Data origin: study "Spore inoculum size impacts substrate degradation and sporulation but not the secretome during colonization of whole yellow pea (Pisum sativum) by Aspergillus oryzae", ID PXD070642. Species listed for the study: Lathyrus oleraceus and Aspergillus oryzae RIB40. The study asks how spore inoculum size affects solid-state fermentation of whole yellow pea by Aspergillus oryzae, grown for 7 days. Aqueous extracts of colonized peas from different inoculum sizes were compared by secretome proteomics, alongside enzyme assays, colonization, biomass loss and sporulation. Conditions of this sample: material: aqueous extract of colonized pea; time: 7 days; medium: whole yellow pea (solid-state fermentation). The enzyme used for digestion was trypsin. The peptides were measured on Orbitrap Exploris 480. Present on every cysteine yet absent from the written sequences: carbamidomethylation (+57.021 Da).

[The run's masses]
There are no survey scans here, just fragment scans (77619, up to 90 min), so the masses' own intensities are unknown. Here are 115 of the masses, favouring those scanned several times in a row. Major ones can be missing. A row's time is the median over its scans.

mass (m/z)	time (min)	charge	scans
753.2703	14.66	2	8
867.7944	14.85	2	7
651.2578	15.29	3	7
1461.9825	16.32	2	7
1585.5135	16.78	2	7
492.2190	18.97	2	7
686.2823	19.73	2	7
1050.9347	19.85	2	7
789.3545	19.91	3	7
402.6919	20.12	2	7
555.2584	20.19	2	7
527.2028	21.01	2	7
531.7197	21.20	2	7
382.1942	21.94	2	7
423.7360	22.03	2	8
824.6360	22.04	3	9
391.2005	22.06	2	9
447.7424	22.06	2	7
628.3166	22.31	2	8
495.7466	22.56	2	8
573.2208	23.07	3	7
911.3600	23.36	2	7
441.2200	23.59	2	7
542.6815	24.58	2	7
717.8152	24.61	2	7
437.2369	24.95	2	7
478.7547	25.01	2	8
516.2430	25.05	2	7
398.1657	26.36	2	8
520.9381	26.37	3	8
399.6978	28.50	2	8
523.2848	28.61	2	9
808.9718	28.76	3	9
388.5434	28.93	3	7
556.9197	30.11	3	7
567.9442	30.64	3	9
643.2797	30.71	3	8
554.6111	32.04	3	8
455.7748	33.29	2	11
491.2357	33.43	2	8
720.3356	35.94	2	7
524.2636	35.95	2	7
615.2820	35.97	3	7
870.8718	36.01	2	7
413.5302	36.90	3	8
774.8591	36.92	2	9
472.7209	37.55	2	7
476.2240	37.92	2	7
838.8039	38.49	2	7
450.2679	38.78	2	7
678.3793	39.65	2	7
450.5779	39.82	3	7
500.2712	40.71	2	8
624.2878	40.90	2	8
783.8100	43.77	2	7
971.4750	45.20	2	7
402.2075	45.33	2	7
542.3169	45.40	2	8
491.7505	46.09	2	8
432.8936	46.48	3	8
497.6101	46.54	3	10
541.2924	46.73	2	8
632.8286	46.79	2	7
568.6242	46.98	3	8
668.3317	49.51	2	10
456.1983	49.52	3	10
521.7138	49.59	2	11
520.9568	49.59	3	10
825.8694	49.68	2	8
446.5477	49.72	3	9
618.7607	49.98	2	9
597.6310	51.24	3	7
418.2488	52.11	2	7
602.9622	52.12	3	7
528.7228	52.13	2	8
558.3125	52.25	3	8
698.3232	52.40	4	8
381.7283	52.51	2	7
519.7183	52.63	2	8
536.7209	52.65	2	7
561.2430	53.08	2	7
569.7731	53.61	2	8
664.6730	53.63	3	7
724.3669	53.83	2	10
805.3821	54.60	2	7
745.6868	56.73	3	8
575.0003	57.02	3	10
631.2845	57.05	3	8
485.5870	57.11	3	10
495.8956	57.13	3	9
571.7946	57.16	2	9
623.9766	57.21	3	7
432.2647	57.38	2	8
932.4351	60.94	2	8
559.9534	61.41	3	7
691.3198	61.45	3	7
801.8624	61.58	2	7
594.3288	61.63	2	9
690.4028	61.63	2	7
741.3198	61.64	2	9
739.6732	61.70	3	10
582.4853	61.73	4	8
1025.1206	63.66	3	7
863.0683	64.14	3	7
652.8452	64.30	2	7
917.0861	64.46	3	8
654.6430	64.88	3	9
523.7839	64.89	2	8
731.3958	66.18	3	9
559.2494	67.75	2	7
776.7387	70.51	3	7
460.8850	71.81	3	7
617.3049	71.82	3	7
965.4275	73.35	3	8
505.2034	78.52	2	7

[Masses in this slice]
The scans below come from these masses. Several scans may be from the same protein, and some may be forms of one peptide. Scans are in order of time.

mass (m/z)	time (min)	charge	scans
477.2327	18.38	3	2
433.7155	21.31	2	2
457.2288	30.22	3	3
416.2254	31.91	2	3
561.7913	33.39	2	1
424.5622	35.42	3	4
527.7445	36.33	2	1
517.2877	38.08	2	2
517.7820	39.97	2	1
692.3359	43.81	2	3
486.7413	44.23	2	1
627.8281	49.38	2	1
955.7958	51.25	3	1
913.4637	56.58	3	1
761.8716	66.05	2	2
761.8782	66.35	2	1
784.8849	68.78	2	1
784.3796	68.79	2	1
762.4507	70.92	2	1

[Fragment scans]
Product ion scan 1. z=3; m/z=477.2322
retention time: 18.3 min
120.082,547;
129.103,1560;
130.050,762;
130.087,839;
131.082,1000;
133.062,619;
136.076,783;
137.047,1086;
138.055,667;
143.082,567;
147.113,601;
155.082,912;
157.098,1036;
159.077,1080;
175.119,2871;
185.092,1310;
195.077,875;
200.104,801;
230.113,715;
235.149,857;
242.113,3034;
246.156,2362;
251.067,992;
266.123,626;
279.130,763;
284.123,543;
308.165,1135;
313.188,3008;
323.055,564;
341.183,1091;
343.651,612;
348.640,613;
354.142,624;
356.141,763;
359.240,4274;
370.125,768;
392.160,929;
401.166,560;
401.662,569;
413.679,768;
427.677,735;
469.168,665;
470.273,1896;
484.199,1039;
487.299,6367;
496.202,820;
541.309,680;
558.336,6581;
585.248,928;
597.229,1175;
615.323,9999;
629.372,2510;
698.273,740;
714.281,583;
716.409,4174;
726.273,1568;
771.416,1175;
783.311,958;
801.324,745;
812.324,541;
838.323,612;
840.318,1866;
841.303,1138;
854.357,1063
Sequence: AM(ox)HQTESAAQLAR, probability 95%
Protein: DNA, SC038 (AO090038000016, Q2U3I9)
What each peak is: 175.119 (y1), 246.156 (y2), 359.240 (y3), 487.299 (y4), 558.336 (y5), 629.372 (y6), 716.409 (y7), 356.141 (b3), 484.199 (b4), 585.248 (b5), 714.281 (b6), 801.324 (b7), 401.166 (b7^2), 470.273 (y4-NH3), 541.309 (y5-NH3), 155.082 (b2-CH4SO), 284.123 (b5-H2O^2), 348.640 (b6-H2O^2), 783.311 (b7-H2O), 392.160 (b7-H2O^2), 854.357 (b8-H2O), 427.677 (b8-H2O^2), 131.082 (internal SA-CO), 143.082 (internal AA), 159.077 (internal SA), 200.104 (internal AQ), 230.113 (internal QT), 313.188 (internal AQL)

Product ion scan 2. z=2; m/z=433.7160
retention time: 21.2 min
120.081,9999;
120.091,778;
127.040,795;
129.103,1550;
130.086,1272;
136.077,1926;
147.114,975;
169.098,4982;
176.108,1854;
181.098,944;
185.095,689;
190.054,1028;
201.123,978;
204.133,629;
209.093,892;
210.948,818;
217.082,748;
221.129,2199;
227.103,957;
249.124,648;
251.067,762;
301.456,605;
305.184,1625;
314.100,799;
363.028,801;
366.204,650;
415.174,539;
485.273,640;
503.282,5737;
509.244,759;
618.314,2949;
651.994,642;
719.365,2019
Sequence: FTDPTTGK, probability 99%
Protein: alpha,alpha-trehalase (AO090120000052, Q2U6X8)
What each peak is: 147.114 (y1), 204.133 (y2), 305.184 (y3), 503.282 (y5), 618.314 (y6), 719.365 (y7), 249.124 (b2), 129.103 (y1-H2O), 130.086 (y1-NH3), 485.273 (y5-H2O), 221.129 (a2), 217.082 (internal TD), 120.081 (F immonium)

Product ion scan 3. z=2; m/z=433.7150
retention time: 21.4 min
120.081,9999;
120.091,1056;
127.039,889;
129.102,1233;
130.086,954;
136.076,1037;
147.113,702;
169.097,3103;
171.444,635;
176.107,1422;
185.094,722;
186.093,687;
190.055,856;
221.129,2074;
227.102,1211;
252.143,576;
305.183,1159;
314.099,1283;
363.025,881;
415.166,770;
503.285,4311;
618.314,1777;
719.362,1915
Same precursor as scan 2 and at about the same time. Recurring here: that scan's y1, y3, y5, y6 and y7.
Sequence: FTDPTTGK, probability 99%
Protein: alpha,alpha-trehalase (AO090120000052, Q2U6X8)
What each peak is: 147.113 (y1), 305.183 (y3), 503.285 (y5), 252.143 (y5^2), 618.314 (y6), 719.362 (y7), 129.102 (y1-H2O), 130.086 (y1-NH3), 221.129 (a2), 120.081 (F immonium)

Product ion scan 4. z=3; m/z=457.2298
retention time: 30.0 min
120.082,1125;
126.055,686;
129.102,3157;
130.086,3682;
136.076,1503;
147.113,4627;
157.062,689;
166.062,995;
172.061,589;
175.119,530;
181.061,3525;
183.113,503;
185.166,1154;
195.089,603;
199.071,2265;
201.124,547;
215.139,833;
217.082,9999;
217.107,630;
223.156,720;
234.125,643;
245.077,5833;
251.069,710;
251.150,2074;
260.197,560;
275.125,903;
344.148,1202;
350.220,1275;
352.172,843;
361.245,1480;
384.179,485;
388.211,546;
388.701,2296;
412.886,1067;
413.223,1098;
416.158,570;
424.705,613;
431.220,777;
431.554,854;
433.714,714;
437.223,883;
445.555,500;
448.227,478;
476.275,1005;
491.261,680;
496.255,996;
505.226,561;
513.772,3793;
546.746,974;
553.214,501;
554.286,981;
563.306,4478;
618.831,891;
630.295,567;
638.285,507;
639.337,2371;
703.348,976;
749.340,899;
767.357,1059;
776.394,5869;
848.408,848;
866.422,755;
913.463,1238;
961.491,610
Sequence: DEVLHHYDTIK, probability 99%
Protein: DNA, SC038 (AO090038000016, Q2U3I9)
What each peak is: 147.113 (y1), 260.197 (y2), 361.245 (y3), 476.275 (y4), 639.337 (y5), 776.394 (y6), 388.701 (y6^2), 913.463 (y7), 513.772 (y8^2), 563.306 (y9^2), 245.077 (b2), 344.148 (b3), 505.226 (b8^2), 129.102 (y1-H2O), 130.086 (y1-NH3), 448.227 (y7-H2O^2), 618.831 (y10-H2O^2), 546.746 (b9-H2O^2), 217.082 (a2), 215.139 (internal TI), 223.156 (internal LH-CO), 251.150 (internal LH), 275.125 (internal HH), 350.220 (internal VLH), 388.211 (internal LHH), 416.158 (internal HYD), 553.214 (internal HHYD), 136.076 (Y immonium)

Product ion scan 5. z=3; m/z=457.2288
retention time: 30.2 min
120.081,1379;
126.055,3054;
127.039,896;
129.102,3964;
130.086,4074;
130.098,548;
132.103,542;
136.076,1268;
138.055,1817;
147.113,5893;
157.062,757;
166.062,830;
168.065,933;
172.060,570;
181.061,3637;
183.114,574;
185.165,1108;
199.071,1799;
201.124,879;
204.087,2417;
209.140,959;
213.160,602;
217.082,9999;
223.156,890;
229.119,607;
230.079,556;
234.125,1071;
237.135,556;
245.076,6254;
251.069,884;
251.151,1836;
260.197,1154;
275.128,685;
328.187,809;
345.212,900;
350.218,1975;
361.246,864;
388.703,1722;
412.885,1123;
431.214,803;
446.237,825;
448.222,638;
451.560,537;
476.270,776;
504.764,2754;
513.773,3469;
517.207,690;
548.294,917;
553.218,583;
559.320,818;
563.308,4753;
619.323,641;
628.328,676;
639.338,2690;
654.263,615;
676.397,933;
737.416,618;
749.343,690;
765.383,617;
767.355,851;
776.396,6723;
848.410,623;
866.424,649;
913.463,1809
The same precursor as scan 4 and at about the same time. The peaks in common include that scan's y3, y4, y5, y6, y6^2, y7, y8^2 and y9^2.
Sequence: DEVLHHYDTIK, probability 99%
Protein: DNA, SC038 (AO090038000016, Q2U3I9)
What each peak is: 147.113 (y1), 260.197 (y2), 361.246 (y3), 476.270 (y4), 639.338 (y5), 776.396 (y6), 388.703 (y6^2), 913.463 (y7), 513.773 (y8^2), 563.308 (y9^2), 245.076 (b2), 129.102 (y1-H2O), 130.086 (y1-NH3), 448.222 (y7-H2O^2), 504.764 (y8-H2O^2), 619.323 (y10-NH3^2), 217.082 (a2), 451.560 (parent-NH3^3), 185.165 (internal VL-CO), 201.124 (internal EV-CO), 213.160 (internal VL), 223.156 (internal LH-CO), 229.119 (internal EV), 251.151 (internal LH), 275.128 (internal HH), 350.218 (internal VLH), 517.207 (internal HYDT), 553.218 (internal HHYD), 136.076 (Y immonium)

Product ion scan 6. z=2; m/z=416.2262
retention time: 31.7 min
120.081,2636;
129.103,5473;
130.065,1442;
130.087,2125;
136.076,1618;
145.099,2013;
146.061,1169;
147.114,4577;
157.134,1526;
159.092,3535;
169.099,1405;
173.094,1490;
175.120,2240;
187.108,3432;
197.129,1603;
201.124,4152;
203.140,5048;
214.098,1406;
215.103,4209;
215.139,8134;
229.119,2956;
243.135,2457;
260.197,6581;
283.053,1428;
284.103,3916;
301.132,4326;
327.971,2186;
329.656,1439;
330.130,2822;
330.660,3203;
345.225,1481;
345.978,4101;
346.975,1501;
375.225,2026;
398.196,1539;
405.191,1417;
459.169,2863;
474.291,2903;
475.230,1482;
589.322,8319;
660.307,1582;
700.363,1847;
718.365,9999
Sequence: IEDVDLK, probability 99%
Protein: DNA, SC038 (AO090038000016, Q2U3I9)
What each peak is: 147.114 (y1), 260.197 (y2), 375.225 (y3), 474.291 (y4), 589.322 (y5), 718.365 (y6), 243.135 (b2), 129.103 (y1-H2O), 130.087 (y1-NH3), 215.139 (a2), 330.130 (internal DVD)

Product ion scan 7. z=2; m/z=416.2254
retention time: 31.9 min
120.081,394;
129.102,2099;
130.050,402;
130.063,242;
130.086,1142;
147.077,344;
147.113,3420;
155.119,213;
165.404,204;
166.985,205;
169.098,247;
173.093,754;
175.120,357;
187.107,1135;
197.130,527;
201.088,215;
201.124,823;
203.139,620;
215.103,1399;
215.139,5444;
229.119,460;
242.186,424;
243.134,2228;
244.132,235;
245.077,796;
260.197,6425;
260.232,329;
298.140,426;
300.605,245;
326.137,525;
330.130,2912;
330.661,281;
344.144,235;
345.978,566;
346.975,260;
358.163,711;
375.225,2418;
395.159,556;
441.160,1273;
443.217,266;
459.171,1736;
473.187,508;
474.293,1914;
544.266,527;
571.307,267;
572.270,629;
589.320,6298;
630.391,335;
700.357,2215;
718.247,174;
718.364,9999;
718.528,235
The same precursor as scan 6 and at about the same time. Shared peaks include scan 6's b2, y1, y2, y3, y4, y5 and y6.
Sequence: IEDVDLK, probability 99%
Protein: DNA, SC038 (AO090038000016, Q2U3I9)
What each peak is: 147.113 (y1), 260.197 (y2), 375.225 (y3), 474.293 (y4), 589.320 (y5), 718.364 (y6), 243.134 (b2), 358.163 (b3), 129.102 (y1-H2O), 130.086 (y1-NH3), 242.186 (y2-H2O), 571.307 (y5-H2O), 700.357 (y6-H2O), 215.139 (a2), 187.107 (internal DV-CO), 201.124 (internal DL-CO), 215.103 (internal DV), 229.119 (internal DL), 245.077 (internal ED), 326.137 (internal EDV-H2O), 330.130 (internal DVD), 344.144 (internal EDV), 443.217 (internal DVDL), 459.171 (internal EDVD)

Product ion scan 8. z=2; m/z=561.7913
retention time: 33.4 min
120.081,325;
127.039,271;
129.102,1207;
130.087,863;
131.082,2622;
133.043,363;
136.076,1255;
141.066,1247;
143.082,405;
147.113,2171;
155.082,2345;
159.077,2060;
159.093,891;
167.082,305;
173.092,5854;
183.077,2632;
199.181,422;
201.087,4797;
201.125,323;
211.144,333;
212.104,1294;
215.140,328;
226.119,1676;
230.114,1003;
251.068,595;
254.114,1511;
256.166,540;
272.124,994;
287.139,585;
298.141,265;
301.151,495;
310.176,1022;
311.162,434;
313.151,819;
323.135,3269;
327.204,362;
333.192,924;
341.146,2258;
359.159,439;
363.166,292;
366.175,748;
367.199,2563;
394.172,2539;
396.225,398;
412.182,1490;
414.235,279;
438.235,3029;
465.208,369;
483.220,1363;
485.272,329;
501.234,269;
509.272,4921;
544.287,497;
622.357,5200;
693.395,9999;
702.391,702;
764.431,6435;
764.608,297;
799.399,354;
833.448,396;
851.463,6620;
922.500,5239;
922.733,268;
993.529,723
Sequence: EAASAALAAGYK, probability 99%
Protein: alpha,alpha-trehalase (AO090120000052, Q2U6X8)
What each peak is: 147.113 (y1), 310.176 (y2), 367.199 (y3), 438.235 (y4), 509.272 (y5), 622.357 (y6), 693.395 (y7), 764.431 (y8), 851.463 (y9), 922.500 (y10), 993.529 (y11), 201.087 (b2), 272.124 (b3), 359.159 (b4), 501.234 (b6), 129.102 (y1-H2O), 130.087 (y1-NH3), 833.448 (y9-H2O), 183.077 (b2-H2O), 254.114 (b3-H2O), 341.146 (b4-H2O), 412.182 (b5-H2O), 483.220 (b6-H2O), 173.092 (a2), 131.082 (internal AS-CO), 141.066 (internal AS-H2O), 143.082 (internal AA), 159.077 (internal AS), 212.104 (internal AAS-H2O), 230.114 (internal AAS), 256.166 (internal AAL), 301.151 (internal AASA), 327.204 (internal AALA), 363.166 (internal AAGY), 136.076 (Y immonium)

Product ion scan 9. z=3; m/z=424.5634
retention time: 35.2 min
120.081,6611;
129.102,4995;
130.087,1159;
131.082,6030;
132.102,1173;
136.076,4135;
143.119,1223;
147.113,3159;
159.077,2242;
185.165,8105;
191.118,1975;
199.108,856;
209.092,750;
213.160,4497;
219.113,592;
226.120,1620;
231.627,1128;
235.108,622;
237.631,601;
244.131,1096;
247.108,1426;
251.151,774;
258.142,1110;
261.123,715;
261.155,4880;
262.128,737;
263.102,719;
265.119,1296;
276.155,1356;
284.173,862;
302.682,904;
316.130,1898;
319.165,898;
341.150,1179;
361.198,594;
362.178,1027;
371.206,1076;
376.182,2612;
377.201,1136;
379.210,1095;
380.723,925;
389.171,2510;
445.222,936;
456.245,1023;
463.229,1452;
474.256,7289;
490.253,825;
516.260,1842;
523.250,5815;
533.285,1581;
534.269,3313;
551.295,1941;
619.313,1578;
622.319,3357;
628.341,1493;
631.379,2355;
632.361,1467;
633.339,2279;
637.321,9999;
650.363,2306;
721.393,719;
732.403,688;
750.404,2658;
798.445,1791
Sequence: QLHTAVVFDNK, probability 99%
Protein: DNA, SC038 (AO090038000016, Q2U3I9)
What each peak is: 147.113 (y1), 261.155 (y2), 131.082 (y2^2), 376.182 (y3), 523.250 (y4), 262.128 (y4^2), 622.319 (y5), 721.393 (y6), 361.198 (y6^2), 379.210 (b3), 551.295 (b5), 276.155 (b5^2), 650.363 (b6), 129.102 (y1-H2O), 130.087 (y1-NH3), 244.131 (y2-NH3), 362.178 (b3-NH3), 463.229 (b4-NH3), 231.627 (b4-H2O^2), 533.285 (b5-H2O), 534.269 (b5-NH3), 632.361 (b6-H2O), 633.339 (b6-NH3), 732.403 (b7-NH3), 235.108 (internal FD-CO), 251.151 (internal LH), 263.102 (internal FD), 120.081 (F immonium)
Another precursor seems to contribute: VLYPTEK (2+, m/z 425.24): 213.160 (b2), 377.201 (y3), 474.256 (y4), 637.321 (y5), 750.404 (y6)

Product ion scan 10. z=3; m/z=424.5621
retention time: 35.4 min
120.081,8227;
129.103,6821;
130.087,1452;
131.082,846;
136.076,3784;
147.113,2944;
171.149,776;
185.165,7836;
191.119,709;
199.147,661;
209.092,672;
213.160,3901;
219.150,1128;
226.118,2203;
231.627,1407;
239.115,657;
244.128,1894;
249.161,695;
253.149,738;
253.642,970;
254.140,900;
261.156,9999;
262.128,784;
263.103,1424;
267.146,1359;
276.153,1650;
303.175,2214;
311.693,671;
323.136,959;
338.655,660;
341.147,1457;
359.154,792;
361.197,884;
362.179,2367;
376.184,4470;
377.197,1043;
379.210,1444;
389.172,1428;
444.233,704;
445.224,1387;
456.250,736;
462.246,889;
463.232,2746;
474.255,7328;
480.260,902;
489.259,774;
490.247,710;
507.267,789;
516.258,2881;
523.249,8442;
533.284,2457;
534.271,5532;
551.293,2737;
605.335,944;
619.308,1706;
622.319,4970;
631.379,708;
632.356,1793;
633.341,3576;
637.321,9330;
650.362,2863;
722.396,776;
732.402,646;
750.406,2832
Same precursor as scan 9 and at about the same time. Recurring here: scan 9's y1, y2, y2^2, y3, y4, y4^2, y5 and y6^2.
Sequence: QLHTAVVFDNK, probability 99%
Protein: DNA, SC038 (AO090038000016, Q2U3I9)
What each peak is: 147.113 (y1), 261.156 (y2), 131.082 (y2^2), 376.184 (y3), 523.249 (y4), 262.128 (y4^2), 622.319 (y5), 361.197 (y6^2), 379.210 (b3), 480.260 (b4), 551.293 (b5), 276.153 (b5^2), 650.362 (b6), 129.103 (y1-H2O), 130.087 (y1-NH3), 244.128 (y2-NH3), 359.154 (y3-NH3), 362.179 (b3-NH3), 462.246 (b4-H2O), 463.232 (b4-NH3), 231.627 (b4-H2O^2), 533.284 (b5-H2O), 534.271 (b5-NH3), 267.146 (b5-H2O^2), 632.356 (b6-H2O), 633.341 (b6-NH3), 732.402 (b7-NH3), 239.115 (internal HT), 263.103 (internal FD), 120.081 (F immonium)

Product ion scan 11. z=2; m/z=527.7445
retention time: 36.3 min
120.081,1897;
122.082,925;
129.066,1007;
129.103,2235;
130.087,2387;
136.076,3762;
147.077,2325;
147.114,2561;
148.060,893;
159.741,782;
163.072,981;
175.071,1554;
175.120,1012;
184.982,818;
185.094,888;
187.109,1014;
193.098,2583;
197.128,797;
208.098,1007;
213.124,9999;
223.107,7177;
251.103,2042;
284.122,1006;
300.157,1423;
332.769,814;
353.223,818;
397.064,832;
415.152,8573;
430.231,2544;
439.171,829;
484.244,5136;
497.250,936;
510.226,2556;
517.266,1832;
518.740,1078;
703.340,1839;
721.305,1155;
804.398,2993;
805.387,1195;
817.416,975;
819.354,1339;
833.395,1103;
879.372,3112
Sequence: SYTWSPADK, probability 99%
Protein: alpha,alpha-trehalase (AO090120000052, Q2U6X8)
What each peak is: 147.114 (y1), 430.231 (y4), 517.266 (y5), 703.340 (y6), 804.398 (y7), 251.103 (b2), 129.103 (y1-H2O), 130.087 (y1-NH3), 223.107 (a2), 518.740 (parent-H2O^2), 136.076 (Y immonium)

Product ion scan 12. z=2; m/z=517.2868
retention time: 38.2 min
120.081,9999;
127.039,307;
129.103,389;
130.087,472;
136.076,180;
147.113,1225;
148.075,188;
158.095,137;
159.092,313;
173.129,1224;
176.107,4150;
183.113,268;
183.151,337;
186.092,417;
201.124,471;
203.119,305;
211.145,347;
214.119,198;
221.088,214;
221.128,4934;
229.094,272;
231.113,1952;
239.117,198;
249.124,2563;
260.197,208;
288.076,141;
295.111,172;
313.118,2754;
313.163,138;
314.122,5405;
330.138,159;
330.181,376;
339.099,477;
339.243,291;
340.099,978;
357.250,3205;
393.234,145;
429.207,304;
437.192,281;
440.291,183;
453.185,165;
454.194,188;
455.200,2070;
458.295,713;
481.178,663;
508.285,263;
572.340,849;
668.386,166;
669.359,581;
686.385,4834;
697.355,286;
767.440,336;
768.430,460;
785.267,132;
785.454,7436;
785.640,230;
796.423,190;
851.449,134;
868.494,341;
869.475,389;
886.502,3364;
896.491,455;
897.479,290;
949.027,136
Sequence: FTVNNTPIK, probability 99%
Protein: DNA, SC038 (AO090038000016, Q2U3I9)
What each peak is: 147.113 (y1), 260.197 (y2), 357.250 (y3), 458.295 (y4), 572.340 (y5), 686.385 (y6), 785.454 (y7), 393.234 (y7^2), 886.502 (y8), 249.124 (b2), 129.103 (y1-H2O), 130.087 (y1-NH3), 440.291 (y4-H2O), 669.359 (y6-NH3), 767.440 (y7-H2O), 768.430 (y7-NH3), 868.494 (y8-H2O), 869.475 (y8-NH3), 231.113 (b2-H2O), 330.181 (b3-H2O), 221.128 (a2), 508.285 (parent-H2O^2), 173.129 (internal TV-CO), 183.113 (internal TV-H2O), 183.151 (internal PI-CO), 201.124 (internal TV), 211.145 (internal PI), 214.119 (internal VN), 229.094 (internal NN), 429.207 (internal TVNN), 120.081 (F immonium)

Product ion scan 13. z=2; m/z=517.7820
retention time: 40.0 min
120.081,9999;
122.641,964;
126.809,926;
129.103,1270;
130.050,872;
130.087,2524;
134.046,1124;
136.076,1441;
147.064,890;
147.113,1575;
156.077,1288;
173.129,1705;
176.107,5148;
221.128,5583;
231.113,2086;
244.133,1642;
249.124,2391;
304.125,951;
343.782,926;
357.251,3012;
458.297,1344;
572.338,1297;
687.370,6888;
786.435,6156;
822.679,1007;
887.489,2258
Compared with scan 12, the neutral mass is about 0.99 Da heavier. Shared peaks include that scan's b2, y1, y3, y4 and y5. Moved by the same mass: that scan's y6 to 687.370, y7 to 786.435, y8 to 887.489.
Sequence: FTVN(deam)NTPIK, probability 90%; or FTVNN(deam)TPIK, probability 10%
Protein: DNA, SC038 (AO090038000016, Q2U3I9)
What each peak is (first sequence): 147.113 (y1), 357.251 (y3), 458.297 (y4), 572.338 (y5), 687.370 (y6), 786.435 (y7), 887.489 (y8), 249.124 (b2), 129.103 (y1-H2O), 130.087 (y1-NH3), 231.113 (b2-H2O), 221.128 (a2), 120.081 (F immonium)

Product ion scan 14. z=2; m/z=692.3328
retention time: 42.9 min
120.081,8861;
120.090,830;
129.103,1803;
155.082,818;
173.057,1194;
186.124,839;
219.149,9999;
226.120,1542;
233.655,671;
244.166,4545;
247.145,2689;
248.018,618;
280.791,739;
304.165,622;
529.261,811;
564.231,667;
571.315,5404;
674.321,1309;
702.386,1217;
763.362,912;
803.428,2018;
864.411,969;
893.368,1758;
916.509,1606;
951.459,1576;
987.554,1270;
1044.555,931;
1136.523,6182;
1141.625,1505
Sequence: FVGGASTDAFADPK via the M+1 peak, probability 90%
Protein: alpha,alpha-trehalase (AO090120000052, Q2U6X8)
What each peak is: 244.166 (y2), 763.362 (y7), 864.411 (y8), 1136.523 (y12), 247.145 (b2), 304.165 (b3), 129.103 (y1-H2O), 219.149 (a2), 120.081 (F immonium)

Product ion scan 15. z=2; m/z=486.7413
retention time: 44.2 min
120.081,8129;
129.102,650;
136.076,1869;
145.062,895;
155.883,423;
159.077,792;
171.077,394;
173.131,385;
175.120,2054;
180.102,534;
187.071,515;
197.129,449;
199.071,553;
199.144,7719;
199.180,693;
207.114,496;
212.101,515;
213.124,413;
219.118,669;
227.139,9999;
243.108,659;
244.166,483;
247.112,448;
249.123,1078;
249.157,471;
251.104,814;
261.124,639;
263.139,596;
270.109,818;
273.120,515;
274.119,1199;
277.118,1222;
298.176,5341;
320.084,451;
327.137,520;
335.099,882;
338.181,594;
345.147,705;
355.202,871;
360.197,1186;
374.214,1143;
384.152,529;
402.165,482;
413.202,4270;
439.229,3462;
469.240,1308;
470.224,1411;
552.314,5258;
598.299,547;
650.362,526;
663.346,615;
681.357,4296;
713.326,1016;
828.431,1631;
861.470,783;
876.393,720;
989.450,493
Sequence: GSFEITYR, probability 99%
Protein: alpha,alpha-trehalase (AO090120000052, Q2U6X8)
What each peak is: 175.120 (y1), 338.181 (y2), 439.229 (y3), 552.314 (y4), 681.357 (y5), 828.431 (y6), 145.062 (b2), 663.346 (y5-H2O), 274.119 (b3-H2O), 120.081 (F immonium), 136.076 (Y immonium)

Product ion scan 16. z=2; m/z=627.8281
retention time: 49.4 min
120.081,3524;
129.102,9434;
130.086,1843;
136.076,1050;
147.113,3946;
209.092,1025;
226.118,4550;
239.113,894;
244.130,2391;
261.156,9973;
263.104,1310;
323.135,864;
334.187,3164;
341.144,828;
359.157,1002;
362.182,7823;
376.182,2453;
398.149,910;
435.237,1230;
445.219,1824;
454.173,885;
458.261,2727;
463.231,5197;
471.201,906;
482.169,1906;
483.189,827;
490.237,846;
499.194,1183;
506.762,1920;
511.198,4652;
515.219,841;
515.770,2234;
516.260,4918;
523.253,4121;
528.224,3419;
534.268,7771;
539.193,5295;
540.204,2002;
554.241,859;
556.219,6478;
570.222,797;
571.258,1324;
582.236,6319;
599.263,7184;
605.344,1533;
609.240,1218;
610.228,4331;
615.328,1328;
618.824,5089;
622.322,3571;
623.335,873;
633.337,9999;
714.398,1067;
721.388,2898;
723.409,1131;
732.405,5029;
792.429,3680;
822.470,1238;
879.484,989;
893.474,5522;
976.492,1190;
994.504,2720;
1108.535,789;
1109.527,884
Compared with scan 10, the neutral mass is about 17.02 Da lighter. The peaks in common include that scan's y1, y2, y3, y4 and y5. Moved by the same mass: that scan's b3 to 362.182, b4 to 463.231, b5 to 534.268, b6 to 633.337.
Sequence: (pyro)-QLHTAVVFDNK, probability 99%
Protein: DNA, SC038 (AO090038000016, Q2U3I9)
What each peak is: 147.113 (y1), 261.156 (y2), 376.182 (y3), 523.253 (y4), 622.322 (y5), 721.388 (y6), 792.429 (y7), 893.474 (y8), 515.770 (y9^2), 362.182 (b3), 463.231 (b4), 534.268 (b5), 633.337 (b6), 732.405 (b7), 994.504 (b9), 1108.535 (b10), 129.102 (y1-H2O), 130.086 (y1-NH3), 244.130 (y2-NH3), 359.157 (y3-NH3), 506.762 (y9-H2O^2), 445.219 (b4-H2O), 516.260 (b5-H2O), 615.328 (b6-H2O), 714.398 (b7-H2O), 976.492 (b9-H2O), 334.187 (a3), 435.237 (a4), 605.344 (a6), 618.824 (parent-H2O^2), 239.113 (internal HT), 263.104 (internal FD), 120.081 (F immonium)

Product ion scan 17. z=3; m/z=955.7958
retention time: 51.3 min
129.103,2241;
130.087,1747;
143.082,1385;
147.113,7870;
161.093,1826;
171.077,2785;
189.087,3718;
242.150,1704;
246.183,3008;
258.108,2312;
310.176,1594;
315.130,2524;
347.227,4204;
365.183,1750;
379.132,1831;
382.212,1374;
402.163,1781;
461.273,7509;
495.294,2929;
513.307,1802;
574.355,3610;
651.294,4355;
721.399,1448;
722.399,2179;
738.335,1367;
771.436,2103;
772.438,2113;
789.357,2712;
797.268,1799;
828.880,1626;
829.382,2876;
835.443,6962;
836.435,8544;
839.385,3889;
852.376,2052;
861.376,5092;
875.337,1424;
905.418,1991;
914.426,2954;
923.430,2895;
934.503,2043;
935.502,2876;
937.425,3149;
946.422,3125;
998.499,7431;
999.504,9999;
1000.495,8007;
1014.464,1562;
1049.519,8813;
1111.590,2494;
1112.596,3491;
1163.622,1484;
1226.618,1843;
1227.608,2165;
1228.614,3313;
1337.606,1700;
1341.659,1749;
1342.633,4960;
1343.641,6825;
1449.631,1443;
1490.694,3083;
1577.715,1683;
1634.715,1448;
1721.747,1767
Sequence: QIGTIPTM(ox)QGNQIQCQPITSPDEYK via the M+2 peak, probability 85%
Protein: alpha,alpha-trehalase (AO090120000052, Q2U6X8)
What each peak is: 147.113 (y1), 310.176 (y2), 651.294 (y5), 738.335 (y6), 839.385 (y7), 1049.519 (y9), 1337.606 (y11), 242.150 (b2), 513.307 (b5), 129.103 (y1-H2O), 130.087 (y1-NH3), 382.212 (b4-H2O), 495.294 (b5-H2O)

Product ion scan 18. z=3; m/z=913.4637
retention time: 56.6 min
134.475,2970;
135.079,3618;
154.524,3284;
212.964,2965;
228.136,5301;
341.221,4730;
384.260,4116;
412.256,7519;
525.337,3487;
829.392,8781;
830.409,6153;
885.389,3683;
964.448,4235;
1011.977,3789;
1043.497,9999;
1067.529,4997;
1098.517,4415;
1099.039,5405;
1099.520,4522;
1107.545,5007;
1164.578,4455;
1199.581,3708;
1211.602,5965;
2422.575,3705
Sequence: AGVLAIQSAGNVPM(ox)AMHQTESAAQLAR, probability 60%; or AGVLAIQSAGNVPMAM(ox)HQTESAAQLAR, probability 25%
Protein: DNA, SC038 (AO090038000016, Q2U3I9)
What each peak is (first sequence): 1211.602 (y11), 829.392 (y15^2), 964.448 (y18^2), 1043.497 (y20^2), 1107.545 (y21^2), 1199.581 (y23^2), 228.136 (b3), 341.221 (b4), 412.256 (b5), 525.337 (b6), 1011.977 (b20^2), 1098.517 (y21-H2O^2), 384.260 (a5)

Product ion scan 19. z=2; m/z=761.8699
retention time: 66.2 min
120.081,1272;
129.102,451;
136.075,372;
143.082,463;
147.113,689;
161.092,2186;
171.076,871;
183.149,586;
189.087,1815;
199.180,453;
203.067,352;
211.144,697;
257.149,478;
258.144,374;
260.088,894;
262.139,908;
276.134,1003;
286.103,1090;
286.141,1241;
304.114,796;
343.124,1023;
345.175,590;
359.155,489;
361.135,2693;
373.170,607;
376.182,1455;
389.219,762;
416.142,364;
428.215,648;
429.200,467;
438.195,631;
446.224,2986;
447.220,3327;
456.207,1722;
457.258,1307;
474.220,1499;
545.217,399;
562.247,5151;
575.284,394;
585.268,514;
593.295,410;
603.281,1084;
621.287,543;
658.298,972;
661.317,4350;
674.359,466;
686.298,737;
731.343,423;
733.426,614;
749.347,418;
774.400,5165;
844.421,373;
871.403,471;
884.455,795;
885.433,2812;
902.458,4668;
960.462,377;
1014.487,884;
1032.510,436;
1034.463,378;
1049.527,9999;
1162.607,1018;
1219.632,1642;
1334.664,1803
Sequence: TSDGLFQLVDANDK, probability 99%
Protein: DNA, SC038 (AO090038000016, Q2U3I9)
What each peak is: 147.113 (y1), 262.139 (y2), 376.182 (y3), 447.220 (y4), 562.247 (y5), 661.317 (y6), 774.400 (y7), 902.458 (y8), 1049.527 (y9), 1162.607 (y10), 1219.632 (y11), 1334.664 (y12), 189.087 (b2), 304.114 (b3), 361.135 (b4), 474.220 (b5), 621.287 (b6), 749.347 (b7), 129.102 (y1-H2O), 359.155 (y3-NH3), 545.217 (y5-NH3), 884.455 (y8-H2O), 885.433 (y8-NH3), 1032.510 (y9-NH3), 171.076 (b2-H2O), 286.103 (b3-H2O), 343.124 (b4-H2O), 456.207 (b5-H2O), 603.281 (b6-H2O), 731.343 (b7-H2O), 844.421 (b8-H2O), 161.092 (a2), 446.224 (a5), 593.295 (a6), 203.067 (internal SD), 260.088 (internal SDG), 276.134 (internal FQ), 286.141 (internal DGL), 373.170 (internal SDGL), 389.219 (internal LFQ), 416.142 (internal DAND), 120.081 (F immonium)

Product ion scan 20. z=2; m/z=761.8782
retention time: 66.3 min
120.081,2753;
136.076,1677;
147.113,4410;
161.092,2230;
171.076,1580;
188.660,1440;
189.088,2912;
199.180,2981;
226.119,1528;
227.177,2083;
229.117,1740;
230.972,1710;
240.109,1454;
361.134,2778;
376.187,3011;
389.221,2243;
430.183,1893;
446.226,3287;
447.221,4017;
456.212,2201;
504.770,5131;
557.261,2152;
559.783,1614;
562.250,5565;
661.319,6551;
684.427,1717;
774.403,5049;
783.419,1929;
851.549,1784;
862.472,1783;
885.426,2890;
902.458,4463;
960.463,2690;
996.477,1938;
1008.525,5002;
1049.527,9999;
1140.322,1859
The same precursor as scan 19 and at about the same time. Shared peaks include scan 19's y1, y3, y4, y5, y6, y7, y8 and y9.
Sequence: TSDGLFQLVDANDK, probability 90%
Protein: DNA, SC038 (AO090038000016, Q2U3I9)
What each peak is: 147.113 (y1), 376.187 (y3), 447.221 (y4), 562.250 (y5), 661.319 (y6), 774.403 (y7), 902.458 (y8), 1049.527 (y9), 189.088 (b2), 361.134 (b4), 885.426 (y8-NH3), 171.076 (b2-H2O), 456.212 (b5-H2O), 161.092 (a2), 389.221 (internal LFQ), 120.081 (F immonium)

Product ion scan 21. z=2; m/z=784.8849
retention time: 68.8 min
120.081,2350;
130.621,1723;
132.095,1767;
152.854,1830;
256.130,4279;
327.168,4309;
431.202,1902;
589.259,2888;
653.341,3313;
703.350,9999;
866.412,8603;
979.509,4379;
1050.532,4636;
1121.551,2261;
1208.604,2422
Sequence: FDPSAAIYPWTSGR via the M+1 peak, probability 99%
Protein: alpha,alpha-trehalase (AO090120000052, Q2U6X8)
What each peak is: 703.350 (y6), 866.412 (y7), 1050.532 (y9), 1208.604 (y11), 589.259 (b6), 256.130 (internal PSA), 327.168 (internal PSAA), 120.081 (F immonium)

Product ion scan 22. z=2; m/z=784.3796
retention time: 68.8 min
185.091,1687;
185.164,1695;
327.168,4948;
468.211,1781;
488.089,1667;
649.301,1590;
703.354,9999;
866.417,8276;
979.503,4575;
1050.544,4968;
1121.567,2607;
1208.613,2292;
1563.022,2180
Sequence: FDPSAAIYPWTSGR, probability 90%
Protein: alpha,alpha-trehalase (AO090120000052, Q2U6X8)
What each peak is: 703.354 (y6), 866.417 (y7), 979.503 (y8), 1050.544 (y9), 1121.567 (y10), 1208.613 (y11), 185.091 (internal PS), 327.168 (internal PSAA)

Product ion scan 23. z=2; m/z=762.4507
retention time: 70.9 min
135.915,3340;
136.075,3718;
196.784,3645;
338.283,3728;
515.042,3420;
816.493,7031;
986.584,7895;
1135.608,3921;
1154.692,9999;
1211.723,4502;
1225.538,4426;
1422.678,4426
Sequence: IAGAGPAGLTAALTLAR, probability 90%
Protein: DNA, SC038 (AO090038000016, Q2U3I9)
What each peak is: 816.493 (y8), 986.584 (y10), 1154.692 (y12), 1211.723 (y13)

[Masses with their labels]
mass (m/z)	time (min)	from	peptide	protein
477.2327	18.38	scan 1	AM(ox)HQTESAAQLAR	DNA, SC038 (Q2U3I9)
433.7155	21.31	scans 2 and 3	FTDPTTGK	alpha,alpha-trehalase (Q2U6X8)
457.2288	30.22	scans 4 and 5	DEVLHHYDTIK	DNA, SC038 (Q2U3I9)
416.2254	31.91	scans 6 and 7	IEDVDLK	DNA, SC038 (Q2U3I9)
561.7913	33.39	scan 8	EAASAALAAGYK	alpha,alpha-trehalase (Q2U6X8)
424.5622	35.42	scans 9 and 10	QLHTAVVFDNK	DNA, SC038 (Q2U3I9)
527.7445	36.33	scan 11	SYTWSPADK	alpha,alpha-trehalase (Q2U6X8)
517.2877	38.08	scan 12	FTVNNTPIK	DNA, SC038 (Q2U3I9)
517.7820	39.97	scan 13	FTVN(deam)NTPIK (site uncertain)	DNA, SC038 (Q2U3I9)
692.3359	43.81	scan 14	FVGGASTDAFADPK via the M+1 peak	alpha,alpha-trehalase (Q2U6X8)
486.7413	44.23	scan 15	GSFEITYR	alpha,alpha-trehalase (Q2U6X8)
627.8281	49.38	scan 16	(pyro)-QLHTAVVFDNK	DNA, SC038 (Q2U3I9)
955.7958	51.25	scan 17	QIGTIPTM(ox)QGNQIQCQPITSPDEYK via the M+2 peak	alpha,alpha-trehalase (Q2U6X8)
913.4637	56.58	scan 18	AGVLAIQSAGNVPM(ox)AMHQTESAAQLAR (site uncertain)	DNA, SC038 (Q2U3I9)
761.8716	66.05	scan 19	TSDGLFQLVDANDK	DNA, SC038 (Q2U3I9)
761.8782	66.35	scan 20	TSDGLFQLVDANDK	DNA, SC038 (Q2U3I9)
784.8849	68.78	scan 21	FDPSAAIYPWTSGR via the M+1 peak	alpha,alpha-trehalase (Q2U6X8)
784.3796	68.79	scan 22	FDPSAAIYPWTSGR	alpha,alpha-trehalase (Q2U6X8)
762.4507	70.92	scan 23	IAGAGPAGLTAALTLAR	DNA, SC038 (Q2U3I9)

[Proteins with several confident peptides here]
- Scans 1, 4, 5, 6, 7, 9, 10, 12, 13, 16, 18, 19, 20 and 23: 8 peptides of DNA, SC038 (AO090038000016, Q2U3I9). These scans cover residues 9-36, 66-83, 88-101, 133-159 and 187-195 of its 301 residues.
- Scans 2, 3, 8, 11, 14, 15, 17, 21 and 22: 7 peptides of alpha,alpha-trehalase (AO090120000052, Q2U6X8). These scans cover residues 199-215, 332-345, 350-361, 383-390, 499-512 and 856-880 of its 1070 residues.